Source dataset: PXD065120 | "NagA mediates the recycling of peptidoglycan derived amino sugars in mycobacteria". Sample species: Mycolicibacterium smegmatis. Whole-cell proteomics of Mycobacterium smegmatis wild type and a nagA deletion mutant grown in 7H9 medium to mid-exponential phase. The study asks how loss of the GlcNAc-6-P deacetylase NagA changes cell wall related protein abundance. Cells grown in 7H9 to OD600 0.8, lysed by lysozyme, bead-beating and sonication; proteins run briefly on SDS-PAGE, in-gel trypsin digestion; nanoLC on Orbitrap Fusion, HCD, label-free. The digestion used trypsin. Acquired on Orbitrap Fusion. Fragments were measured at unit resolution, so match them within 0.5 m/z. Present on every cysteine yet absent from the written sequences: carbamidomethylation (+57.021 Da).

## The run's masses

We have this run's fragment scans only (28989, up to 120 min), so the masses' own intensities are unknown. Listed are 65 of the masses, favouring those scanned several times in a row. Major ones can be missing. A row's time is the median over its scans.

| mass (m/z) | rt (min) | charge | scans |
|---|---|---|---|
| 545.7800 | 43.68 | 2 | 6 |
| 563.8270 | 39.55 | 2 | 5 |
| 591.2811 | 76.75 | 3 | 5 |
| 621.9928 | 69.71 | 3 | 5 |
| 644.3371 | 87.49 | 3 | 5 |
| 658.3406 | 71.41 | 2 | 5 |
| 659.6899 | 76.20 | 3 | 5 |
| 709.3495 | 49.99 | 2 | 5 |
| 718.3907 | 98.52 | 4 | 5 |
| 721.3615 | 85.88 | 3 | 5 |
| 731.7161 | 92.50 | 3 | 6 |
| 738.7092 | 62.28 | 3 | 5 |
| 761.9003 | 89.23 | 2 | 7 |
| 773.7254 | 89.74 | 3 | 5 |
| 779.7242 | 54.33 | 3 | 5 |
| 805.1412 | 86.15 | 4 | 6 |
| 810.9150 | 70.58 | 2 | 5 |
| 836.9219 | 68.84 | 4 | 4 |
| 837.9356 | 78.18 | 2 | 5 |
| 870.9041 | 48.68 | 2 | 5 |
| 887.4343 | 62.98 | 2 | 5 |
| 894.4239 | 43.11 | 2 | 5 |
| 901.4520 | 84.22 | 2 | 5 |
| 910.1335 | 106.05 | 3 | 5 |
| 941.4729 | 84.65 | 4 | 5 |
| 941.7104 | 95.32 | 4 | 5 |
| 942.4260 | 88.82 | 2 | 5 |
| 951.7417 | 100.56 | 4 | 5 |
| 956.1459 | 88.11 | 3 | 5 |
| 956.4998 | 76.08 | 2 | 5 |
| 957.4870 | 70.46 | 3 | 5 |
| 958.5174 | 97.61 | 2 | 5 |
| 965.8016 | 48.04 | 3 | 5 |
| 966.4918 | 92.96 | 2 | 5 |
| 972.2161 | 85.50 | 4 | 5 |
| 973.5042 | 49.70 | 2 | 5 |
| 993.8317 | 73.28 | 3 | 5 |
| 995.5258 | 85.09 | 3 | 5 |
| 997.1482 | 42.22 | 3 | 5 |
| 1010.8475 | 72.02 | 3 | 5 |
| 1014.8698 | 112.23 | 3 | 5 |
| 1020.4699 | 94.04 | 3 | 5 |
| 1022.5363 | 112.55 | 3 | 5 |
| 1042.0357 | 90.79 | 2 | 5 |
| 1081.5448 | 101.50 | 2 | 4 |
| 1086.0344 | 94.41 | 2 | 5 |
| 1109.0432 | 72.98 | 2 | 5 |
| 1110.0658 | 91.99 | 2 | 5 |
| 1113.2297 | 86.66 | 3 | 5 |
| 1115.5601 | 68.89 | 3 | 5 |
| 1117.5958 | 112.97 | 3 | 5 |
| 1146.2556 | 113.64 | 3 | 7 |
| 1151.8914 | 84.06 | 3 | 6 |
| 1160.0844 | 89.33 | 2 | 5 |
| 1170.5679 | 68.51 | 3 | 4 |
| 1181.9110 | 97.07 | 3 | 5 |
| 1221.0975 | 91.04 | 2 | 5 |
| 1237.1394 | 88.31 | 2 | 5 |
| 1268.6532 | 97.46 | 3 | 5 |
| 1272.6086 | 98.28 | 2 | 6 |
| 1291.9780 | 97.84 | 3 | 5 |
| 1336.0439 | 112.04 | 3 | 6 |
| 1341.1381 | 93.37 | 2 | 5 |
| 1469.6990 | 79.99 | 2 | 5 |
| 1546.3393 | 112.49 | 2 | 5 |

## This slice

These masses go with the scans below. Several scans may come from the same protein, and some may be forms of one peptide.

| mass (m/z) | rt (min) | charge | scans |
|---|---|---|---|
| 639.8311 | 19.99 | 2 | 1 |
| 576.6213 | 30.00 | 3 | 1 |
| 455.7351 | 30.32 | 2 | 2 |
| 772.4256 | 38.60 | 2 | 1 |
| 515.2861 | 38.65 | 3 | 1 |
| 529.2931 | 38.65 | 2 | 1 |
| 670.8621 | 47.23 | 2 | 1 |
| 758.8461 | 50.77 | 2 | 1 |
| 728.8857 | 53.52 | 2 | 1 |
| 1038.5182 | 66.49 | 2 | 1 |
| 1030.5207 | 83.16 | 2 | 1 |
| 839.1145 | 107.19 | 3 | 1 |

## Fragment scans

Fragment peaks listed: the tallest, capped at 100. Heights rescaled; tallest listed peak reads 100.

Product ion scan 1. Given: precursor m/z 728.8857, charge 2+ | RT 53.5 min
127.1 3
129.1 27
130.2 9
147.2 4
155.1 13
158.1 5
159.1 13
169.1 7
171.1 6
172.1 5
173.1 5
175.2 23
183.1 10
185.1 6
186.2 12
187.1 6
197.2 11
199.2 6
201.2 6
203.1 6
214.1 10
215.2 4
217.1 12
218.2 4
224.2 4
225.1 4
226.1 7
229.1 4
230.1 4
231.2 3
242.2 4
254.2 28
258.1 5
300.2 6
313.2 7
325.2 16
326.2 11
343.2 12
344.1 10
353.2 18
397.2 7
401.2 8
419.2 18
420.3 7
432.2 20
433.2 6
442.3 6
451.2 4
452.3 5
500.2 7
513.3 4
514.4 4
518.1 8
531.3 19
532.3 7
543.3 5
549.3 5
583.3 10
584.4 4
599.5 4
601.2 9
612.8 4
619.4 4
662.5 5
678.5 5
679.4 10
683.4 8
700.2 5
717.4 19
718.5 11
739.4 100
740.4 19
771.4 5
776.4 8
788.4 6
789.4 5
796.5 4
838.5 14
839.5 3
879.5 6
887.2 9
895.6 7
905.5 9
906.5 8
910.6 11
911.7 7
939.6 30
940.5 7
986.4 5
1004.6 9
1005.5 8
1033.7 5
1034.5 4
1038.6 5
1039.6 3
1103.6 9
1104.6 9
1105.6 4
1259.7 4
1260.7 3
Interpreted peaks:
175.2  y1
343.2  y3
442.3  y4
739.4  y7
838.5  y8
939.6  y9
1038.6  y10
217.1  b2
419.2  b4
518.1  b5
158.1  y1-NH3
229.1  y2-NH3
325.2  y3-H2O
199.2  b2-H2O
401.2  b4-H2O
500.2  b5-H2O
601.2  b6-H2O
700.2  b7-H2O
420.3  b4 iso1
740.4  y7 iso1
839.5  y8 iso1
940.5  y9 iso1
1039.6  y10 iso1
Candidate: TDSDVTVPTVVPAR [confident]

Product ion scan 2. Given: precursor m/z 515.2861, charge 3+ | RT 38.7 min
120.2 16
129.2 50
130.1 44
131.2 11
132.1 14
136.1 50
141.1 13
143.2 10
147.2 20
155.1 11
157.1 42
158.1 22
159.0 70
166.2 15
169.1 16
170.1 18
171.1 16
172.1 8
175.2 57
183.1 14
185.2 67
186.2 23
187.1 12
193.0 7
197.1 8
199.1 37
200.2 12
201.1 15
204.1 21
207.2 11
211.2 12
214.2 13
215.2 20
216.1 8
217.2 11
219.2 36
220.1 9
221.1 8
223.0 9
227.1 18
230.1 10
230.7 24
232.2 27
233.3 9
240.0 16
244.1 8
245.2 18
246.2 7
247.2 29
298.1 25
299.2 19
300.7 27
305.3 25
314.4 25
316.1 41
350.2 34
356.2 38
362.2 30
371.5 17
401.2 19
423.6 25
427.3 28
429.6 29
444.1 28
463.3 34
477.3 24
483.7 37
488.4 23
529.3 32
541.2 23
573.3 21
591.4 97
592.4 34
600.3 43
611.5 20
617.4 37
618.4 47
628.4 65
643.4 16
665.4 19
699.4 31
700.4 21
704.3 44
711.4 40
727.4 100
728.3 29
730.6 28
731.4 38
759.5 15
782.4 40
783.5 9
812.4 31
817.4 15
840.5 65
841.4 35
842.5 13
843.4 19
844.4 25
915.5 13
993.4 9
Interpreted peaks:
147.2  y1
204.1  y2
305.3  y3
362.2  y4
463.3  y5
591.4  y7
704.3  y8
529.3  b5
628.4  b6
727.4  b7
840.5  b8
477.3  b9^2
699.4  b15^2
573.3  y7-H2O
129.2  b2 or y1-H2O
592.4  y7 iso1
728.3  b7 iso1
841.4  b8 iso1
Candidate: AGERDVVLLGATGTGK [confident]

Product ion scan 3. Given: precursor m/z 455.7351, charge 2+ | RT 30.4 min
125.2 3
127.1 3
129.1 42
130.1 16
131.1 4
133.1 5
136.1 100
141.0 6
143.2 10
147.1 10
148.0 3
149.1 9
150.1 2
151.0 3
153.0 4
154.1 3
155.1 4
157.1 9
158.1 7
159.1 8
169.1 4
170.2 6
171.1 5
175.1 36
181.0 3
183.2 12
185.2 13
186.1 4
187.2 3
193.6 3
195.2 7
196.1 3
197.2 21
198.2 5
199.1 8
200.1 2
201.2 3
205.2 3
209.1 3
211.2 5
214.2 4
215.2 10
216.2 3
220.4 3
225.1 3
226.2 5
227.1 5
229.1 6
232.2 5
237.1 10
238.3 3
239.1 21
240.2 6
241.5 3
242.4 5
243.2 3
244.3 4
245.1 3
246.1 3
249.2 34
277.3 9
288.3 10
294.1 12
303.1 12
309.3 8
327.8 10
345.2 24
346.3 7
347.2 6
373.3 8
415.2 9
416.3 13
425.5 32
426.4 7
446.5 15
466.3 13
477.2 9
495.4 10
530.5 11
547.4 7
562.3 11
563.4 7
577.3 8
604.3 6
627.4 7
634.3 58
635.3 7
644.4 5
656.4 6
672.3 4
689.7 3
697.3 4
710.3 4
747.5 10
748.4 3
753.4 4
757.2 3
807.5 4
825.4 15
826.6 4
Interpreted peaks:
175.1  y1
288.3  y2
345.2  y3
634.3  y6
747.5  y7
277.3  b2
157.1  y1-H2O
249.2  a2
635.3  y6 iso1
748.4  y7 iso1
Candidate: YLSSDGLR [confident]

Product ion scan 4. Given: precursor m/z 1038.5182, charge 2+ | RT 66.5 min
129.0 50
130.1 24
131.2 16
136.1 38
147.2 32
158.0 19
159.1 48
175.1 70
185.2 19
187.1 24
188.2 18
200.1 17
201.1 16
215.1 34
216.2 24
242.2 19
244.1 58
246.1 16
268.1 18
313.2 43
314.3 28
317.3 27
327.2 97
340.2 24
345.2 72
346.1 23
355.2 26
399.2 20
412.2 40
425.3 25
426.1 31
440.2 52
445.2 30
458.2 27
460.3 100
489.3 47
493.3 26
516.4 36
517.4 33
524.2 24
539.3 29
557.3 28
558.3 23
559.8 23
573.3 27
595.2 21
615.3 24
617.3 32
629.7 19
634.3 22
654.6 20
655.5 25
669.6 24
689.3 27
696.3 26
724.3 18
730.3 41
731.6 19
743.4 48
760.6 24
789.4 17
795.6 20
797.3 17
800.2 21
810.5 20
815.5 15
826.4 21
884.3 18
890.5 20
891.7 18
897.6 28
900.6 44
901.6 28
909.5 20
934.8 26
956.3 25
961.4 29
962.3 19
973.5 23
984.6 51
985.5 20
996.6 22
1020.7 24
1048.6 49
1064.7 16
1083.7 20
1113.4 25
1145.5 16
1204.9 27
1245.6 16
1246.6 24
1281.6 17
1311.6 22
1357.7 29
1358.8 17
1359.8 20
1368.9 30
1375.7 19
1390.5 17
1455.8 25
Interpreted peaks:
175.1  y1
246.1  y2
445.2  y4
516.4  y5
615.3  y6
743.4  y8
890.5  y9
961.4  y10
1048.6  y11
1375.7  y15
760.6  y17^2
244.1  b2
345.2  b3
458.2  b4
557.3  b5
815.5  b9
327.2  b3-H2O
440.2  b4-H2O
539.3  b5-H2O
317.3  y3 or a3
159.1  W immonium
962.3  y10 iso1
Candidate: GWTLVSGGGNVSAM[Oxidation]GAVAQAAR [confident]

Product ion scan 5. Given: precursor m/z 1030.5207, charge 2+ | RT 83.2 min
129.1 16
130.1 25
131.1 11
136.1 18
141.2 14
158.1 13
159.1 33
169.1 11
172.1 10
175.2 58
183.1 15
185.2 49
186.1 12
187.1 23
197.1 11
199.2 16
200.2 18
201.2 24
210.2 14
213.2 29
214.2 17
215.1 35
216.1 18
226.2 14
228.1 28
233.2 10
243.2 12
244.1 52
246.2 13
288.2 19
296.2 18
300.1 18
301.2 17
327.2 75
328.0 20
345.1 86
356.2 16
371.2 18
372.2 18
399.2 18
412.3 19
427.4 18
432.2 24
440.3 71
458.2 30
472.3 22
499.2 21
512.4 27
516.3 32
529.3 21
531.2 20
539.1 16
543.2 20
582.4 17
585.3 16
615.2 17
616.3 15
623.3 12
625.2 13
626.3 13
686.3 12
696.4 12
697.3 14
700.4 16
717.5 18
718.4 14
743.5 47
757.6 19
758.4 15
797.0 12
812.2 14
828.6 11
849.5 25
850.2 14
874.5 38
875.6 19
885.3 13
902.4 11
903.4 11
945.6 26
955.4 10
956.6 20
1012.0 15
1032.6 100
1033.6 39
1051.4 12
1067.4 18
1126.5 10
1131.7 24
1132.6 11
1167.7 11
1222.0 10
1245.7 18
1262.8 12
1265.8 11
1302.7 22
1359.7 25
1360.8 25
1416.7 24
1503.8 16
Relative to scan 4, this peptide measures about 15.99 Da lighter. Shared peaks include that scan's b2, b3, b4, y1, y2, y5 and y8. Moved by the same mass: scan 4's y9 to 874.5, y10 to 945.6, y11 to 1032.6, y15 to 1359.7.
Interpreted peaks:
175.2  y1
246.2  y2
516.3  y5
743.5  y8
874.5  y9
945.6  y10
1032.6  y11
1131.7  y12
1245.7  y13
623.3  y13^2
1302.7  y14
1359.7  y15
1416.7  y16
1503.8  y17
244.1  b2
345.1  b3
458.2  b4
758.4  b8
158.1  y1-NH3
226.2  b2-H2O
327.2  b3-H2O
440.3  b4-H2O
626.3  b6-H2O
529.3  a5
159.1  W immonium
875.6  y9 iso1
1033.6  y11 iso1
1132.6  y12 iso1
1360.8  y15 iso1
Candidate: GWTLVSGGGNVSAMGAVAQAAR [confident]

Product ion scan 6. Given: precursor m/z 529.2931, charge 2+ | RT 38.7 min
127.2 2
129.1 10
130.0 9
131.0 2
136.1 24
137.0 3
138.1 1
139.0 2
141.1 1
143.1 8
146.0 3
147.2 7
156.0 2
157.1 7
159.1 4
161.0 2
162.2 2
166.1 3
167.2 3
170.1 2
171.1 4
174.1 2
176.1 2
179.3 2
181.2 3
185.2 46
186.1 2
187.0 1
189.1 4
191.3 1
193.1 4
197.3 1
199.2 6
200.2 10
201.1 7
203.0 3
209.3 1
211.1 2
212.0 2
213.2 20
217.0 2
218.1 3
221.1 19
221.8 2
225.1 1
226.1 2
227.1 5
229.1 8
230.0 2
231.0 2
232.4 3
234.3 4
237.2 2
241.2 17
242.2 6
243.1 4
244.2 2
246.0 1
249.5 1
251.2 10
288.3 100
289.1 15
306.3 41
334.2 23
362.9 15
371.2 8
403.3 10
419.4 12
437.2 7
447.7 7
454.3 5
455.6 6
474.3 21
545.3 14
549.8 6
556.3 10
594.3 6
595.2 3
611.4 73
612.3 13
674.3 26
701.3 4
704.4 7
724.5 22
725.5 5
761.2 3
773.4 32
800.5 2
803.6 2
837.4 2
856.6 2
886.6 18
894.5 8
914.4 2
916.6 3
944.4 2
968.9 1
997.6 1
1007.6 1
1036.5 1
Interpreted peaks:
288.3  y2
403.3  y3
474.3  y4
611.4  y5
724.5  y6
362.9  y6^2
419.4  y7^2
894.5  y8
221.1  b2
334.2  b3
157.1  y1-H2O
594.3  y5-NH3
203.0  b2-H2O
193.1  a2
556.3  a5
306.3  a3 or y5^2
612.3  y5 iso1
725.5  y6 iso1
Candidate: YGLIHADLR [confident]

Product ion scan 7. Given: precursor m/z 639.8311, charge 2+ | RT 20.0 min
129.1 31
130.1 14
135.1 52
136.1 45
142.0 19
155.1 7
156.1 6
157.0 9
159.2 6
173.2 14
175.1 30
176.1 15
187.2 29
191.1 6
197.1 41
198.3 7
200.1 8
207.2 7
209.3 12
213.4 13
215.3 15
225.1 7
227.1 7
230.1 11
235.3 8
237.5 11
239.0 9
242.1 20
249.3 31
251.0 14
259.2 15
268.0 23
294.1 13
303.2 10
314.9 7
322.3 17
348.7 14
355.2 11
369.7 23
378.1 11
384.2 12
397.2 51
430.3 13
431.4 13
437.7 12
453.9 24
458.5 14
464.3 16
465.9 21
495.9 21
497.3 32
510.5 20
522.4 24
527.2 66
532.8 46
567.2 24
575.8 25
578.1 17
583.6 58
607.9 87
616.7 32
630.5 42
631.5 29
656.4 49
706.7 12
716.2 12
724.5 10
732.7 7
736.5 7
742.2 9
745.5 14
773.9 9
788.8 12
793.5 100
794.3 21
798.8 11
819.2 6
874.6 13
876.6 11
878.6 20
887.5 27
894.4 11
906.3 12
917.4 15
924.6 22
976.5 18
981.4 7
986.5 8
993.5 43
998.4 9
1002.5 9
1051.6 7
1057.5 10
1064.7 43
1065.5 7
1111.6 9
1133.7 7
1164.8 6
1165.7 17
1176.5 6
Interpreted peaks:
175.1  y1
303.2  y2
527.2  y4
656.4  y5
793.5  y6
397.2  y6^2
453.9  y7^2
993.5  y8
497.3  y8^2
1064.7  y9
532.8  y9^2
1165.7  y10
583.6  y10^2
215.3  b2
197.1  b2-H2O
355.2  b4-H2O
187.2  a2
724.5  a7
976.5  b9 or y8-NH3
630.5  p-H2O^2
794.3  y6 iso1
Candidate: ITASLHEHSQR [confident]

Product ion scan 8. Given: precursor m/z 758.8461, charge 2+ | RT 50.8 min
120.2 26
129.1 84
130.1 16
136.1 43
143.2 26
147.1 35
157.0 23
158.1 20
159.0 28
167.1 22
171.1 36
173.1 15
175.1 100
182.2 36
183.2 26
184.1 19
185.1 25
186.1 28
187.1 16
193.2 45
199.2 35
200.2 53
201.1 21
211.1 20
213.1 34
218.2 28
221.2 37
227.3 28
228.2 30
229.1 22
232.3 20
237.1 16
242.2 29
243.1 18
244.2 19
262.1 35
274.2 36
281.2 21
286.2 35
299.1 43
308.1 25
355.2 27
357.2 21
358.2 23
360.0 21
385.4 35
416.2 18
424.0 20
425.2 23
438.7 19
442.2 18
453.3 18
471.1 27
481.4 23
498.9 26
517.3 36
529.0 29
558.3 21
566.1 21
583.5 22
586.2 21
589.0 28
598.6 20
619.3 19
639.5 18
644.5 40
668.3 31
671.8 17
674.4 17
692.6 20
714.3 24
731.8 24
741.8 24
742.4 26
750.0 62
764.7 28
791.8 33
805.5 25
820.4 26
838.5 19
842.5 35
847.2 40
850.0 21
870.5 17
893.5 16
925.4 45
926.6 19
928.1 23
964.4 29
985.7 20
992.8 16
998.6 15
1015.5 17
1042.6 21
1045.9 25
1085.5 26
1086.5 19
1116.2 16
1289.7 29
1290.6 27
Interpreted peaks:
175.1  y1
262.1  y2
425.2  y3
668.3  y5
838.5  y7
925.4  y8
1085.5  y9
228.2  b2
211.1  b2-NH3
200.2  a2
750.0  p-H2O^2
136.1  Y immonium
926.6  y8 iso1
1086.5  y9 iso1
Candidate: QVGFCSGIENYSR [confident]

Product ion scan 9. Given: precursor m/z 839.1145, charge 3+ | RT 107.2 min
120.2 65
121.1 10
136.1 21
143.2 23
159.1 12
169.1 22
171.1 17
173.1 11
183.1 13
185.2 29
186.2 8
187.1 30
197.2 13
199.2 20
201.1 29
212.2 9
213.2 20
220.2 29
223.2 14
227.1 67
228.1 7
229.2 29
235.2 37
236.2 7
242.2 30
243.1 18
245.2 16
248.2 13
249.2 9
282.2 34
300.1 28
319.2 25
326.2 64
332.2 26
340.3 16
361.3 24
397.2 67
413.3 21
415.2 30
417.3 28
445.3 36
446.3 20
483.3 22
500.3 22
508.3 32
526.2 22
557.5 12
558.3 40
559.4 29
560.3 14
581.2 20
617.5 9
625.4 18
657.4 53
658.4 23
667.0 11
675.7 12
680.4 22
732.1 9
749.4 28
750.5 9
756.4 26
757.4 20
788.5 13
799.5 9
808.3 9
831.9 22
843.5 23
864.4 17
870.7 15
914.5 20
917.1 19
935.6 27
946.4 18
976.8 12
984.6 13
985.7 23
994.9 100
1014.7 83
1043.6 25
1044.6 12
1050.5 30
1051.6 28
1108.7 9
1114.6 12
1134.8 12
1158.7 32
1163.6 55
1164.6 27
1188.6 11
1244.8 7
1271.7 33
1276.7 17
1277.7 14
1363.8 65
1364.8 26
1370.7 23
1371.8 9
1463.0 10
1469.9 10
Interpreted peaks:
749.4  y6
864.4  y7
935.6  y8
1050.5  y9
1163.6  y10
1276.7  y11
1363.8  y12
732.1  y13^2
788.5  y14^2
831.9  y15^2
946.4  y17^2
994.9  y18^2
1108.7  y20^2
187.1  b2
300.1  b3
415.2  b4
625.4  b6
1114.6  b21^2
282.2  b3-H2O
397.2  b4-H2O
159.1  a2
500.3  a5
120.2  F immonium
750.5  y6 iso1
1164.6  y10 iso1
1277.7  y11 iso1
1364.8  y12 iso1
Candidate: EGLDLPEVSLVSILDADKEGFLR [confident]

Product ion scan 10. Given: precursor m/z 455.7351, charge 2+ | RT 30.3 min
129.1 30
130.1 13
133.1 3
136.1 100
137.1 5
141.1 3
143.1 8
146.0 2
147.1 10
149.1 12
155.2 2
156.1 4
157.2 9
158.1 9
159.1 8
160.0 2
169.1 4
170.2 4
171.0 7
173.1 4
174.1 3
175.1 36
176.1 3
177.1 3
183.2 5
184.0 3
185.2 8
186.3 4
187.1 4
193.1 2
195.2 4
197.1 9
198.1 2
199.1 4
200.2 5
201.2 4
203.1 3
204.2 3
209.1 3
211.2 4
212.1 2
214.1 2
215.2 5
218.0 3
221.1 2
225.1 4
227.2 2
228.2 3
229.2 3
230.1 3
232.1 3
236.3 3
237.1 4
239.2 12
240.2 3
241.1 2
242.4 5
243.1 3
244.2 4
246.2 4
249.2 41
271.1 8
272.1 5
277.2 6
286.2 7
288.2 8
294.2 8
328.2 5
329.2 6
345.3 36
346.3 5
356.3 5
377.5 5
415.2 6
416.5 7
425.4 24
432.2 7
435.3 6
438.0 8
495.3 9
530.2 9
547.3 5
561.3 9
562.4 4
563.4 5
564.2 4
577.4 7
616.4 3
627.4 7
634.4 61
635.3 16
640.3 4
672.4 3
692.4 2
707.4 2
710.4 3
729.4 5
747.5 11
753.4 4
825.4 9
Same precursor as scan 3 and at about the same time. The peaks in common include scan 3's b2, y1, y2, y3, y6 and y7.
Interpreted peaks:
175.1  y1
288.2  y2
345.3  y3
547.3  y5
634.4  y6
747.5  y7
277.2  b2
157.2  y1-H2O
328.2  y3-NH3
530.2  y5-NH3
729.4  y7-H2O
249.2  a2
635.3  y6 iso1
Candidate: YLSSDGLR [confident]

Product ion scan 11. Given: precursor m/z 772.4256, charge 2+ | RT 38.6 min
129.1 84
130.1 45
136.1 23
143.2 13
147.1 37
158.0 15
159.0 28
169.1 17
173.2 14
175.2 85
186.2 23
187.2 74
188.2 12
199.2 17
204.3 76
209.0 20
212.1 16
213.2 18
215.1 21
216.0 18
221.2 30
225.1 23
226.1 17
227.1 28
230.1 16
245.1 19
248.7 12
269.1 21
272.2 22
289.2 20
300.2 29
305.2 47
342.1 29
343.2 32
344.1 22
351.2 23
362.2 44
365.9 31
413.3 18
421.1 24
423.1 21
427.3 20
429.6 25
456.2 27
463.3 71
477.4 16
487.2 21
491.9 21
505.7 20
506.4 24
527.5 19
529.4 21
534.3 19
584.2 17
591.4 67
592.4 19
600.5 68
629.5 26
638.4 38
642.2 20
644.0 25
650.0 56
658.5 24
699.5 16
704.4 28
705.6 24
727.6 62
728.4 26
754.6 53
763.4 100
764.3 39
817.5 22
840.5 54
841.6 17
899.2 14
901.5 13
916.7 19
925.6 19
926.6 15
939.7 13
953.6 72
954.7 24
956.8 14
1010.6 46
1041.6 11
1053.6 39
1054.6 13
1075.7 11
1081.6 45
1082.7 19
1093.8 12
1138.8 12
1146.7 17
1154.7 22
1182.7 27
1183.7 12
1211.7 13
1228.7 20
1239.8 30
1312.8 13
Same neutral mass as scan 2, in a different charge state and at about the same time. Shared peaks include scan 2's b8, y1, y2, y3, y4, y5, y7 and y8.
Interpreted peaks:
147.1  y1
204.3  y2
305.2  y3
362.2  y4
463.3  y5
534.3  y6
591.4  y7
704.4  y8
817.5  y9
916.7  y10
644.0  y13^2
129.1  b2
529.4  b5
727.6  b7
840.5  b8
953.6  b9
1010.6  b10
1081.6  b11
1182.7  b12
1239.8  b13
187.2  y2-NH3
230.1  a3
763.4  p-H2O^2
592.4  y7 iso1
728.4  b7 iso1
841.6  b8 iso1
954.7  b9 iso1
1082.7  b11 iso1
1183.7  b12 iso1
Candidate: AGERDVVLLGATGTGK [confident]

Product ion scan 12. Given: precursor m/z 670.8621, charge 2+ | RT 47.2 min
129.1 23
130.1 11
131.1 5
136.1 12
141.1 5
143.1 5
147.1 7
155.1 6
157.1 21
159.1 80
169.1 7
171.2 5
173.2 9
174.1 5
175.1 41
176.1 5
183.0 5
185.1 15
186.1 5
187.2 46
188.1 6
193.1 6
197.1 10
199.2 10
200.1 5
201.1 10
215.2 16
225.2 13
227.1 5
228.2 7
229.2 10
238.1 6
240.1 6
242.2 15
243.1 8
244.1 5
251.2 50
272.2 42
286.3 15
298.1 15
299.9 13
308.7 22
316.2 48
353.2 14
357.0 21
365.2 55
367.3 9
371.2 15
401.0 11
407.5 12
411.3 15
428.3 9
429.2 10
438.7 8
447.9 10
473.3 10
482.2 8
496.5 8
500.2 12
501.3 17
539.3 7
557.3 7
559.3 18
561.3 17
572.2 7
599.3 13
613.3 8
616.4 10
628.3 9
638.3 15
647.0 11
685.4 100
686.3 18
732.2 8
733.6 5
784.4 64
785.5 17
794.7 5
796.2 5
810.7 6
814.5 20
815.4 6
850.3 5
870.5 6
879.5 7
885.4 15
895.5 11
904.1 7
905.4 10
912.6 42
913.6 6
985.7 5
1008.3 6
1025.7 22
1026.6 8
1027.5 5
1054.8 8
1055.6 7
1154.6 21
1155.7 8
Interpreted peaks:
175.1  y1
272.2  y2
371.2  y3
500.2  y4
628.3  y5
685.4  y6
784.4  y7
912.6  y8
1025.7  y9
1154.6  y10
187.2  b2
316.2  b3
429.2  b4
557.3  b5
157.1  y1-H2O
353.2  y3-H2O
895.5  y8-NH3
169.1  b2-H2O
298.1  b3-H2O
411.3  b4-H2O
539.3  b5-H2O
638.3  b6-H2O
159.1  a2
686.3  y6 iso1
785.5  y7 iso1
913.6  y8 iso1
1026.6  y9 iso1
1155.7  y10 iso1
Candidate: SVELQVGQEVPR [confident]

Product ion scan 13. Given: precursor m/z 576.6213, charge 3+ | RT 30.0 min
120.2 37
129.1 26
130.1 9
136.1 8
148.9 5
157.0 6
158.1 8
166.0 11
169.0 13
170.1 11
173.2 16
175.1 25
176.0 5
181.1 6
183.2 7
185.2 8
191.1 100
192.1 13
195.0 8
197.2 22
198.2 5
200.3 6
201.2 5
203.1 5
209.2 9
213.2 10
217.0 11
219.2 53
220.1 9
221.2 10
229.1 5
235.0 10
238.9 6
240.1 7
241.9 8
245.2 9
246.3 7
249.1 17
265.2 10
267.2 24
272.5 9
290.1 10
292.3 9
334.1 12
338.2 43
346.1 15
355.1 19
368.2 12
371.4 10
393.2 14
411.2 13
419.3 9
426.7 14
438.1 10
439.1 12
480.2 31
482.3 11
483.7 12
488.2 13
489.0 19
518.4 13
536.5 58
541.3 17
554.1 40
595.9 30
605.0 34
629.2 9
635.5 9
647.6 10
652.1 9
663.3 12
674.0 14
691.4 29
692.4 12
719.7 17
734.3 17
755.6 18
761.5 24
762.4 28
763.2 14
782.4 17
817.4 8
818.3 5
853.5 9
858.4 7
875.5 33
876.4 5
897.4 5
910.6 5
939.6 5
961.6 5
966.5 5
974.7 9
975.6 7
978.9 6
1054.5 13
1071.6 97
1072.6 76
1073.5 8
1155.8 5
Interpreted peaks:
175.1  y1
338.2  y2
554.1  y4
691.4  y5
762.4  y6
875.5  y7
974.7  y8
1071.6  y9
536.5  y9^2
605.0  y10^2
480.2  y12^3
755.6  y13^2
219.2  b2
290.1  b3
853.5  b8
966.5  b9
158.1  y1-NH3
858.4  y7-NH3
595.9  y10-H2O^2
191.1  a2
120.2  F immonium
136.1  Y immonium
692.4  y5 iso1
763.2  y6 iso1
876.4  y7 iso1
975.6  y8 iso1
1072.6  y9 iso1
Candidate: AFATEHPVLAHSEYR [confident]

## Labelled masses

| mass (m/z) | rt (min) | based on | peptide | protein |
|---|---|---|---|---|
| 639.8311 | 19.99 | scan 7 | ITASLHEHSQR | Aminoglycoside phosphotransferase (A0QP47) |
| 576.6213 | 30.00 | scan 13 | AFATEHPVLAHSEYR | uvrB |
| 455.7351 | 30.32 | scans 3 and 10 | YLSSDGLR | Aminoglycoside phosphotransferase (A0QP47) |
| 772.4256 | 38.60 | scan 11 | AGERDVVLLGATGTGK | uvrB |
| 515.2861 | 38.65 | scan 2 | AGERDVVLLGATGTGK | uvrB |
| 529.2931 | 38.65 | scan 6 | YGLIHADLR | Aminoglycoside phosphotransferase (A0QP47) |
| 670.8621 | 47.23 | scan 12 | SVELQVGQEVPR | uvrB |
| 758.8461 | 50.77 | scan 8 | QVGFCSGIENYSR | uvrB |
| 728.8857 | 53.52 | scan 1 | TDSDVTVPTVVPAR | Aminoglycoside phosphotransferase (A0QP47) |
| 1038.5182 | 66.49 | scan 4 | GWTLVSGGGNVSAM[Oxidation]GAVAQAAR | Cytokinin riboside 5'-monophosphate phosphoribohydrolase (A0R2E9) |
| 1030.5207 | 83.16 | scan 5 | GWTLVSGGGNVSAMGAVAQAAR | Cytokinin riboside 5'-monophosphate phosphoribohydrolase (A0R2E9) |
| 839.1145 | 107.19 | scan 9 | EGLDLPEVSLVSILDADKEGFLR | uvrB |

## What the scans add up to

- Scans 1, 3, 6, 7 and 10: 4 peptides of Aminoglycoside phosphotransferase (MSMEG_0270, A0QP47). These scans cover residues 73-86, 133-143, 205-213 and 325-332 of its 334 residues.
- Scans 2, 8, 9, 11, 12 and 13: 5 peptides of UvrABC system protein B (uvrB, A0QYX0). These scans cover residues 19-33, 70-85, 198-209, 338-350 and 547-569 of its 736 residues.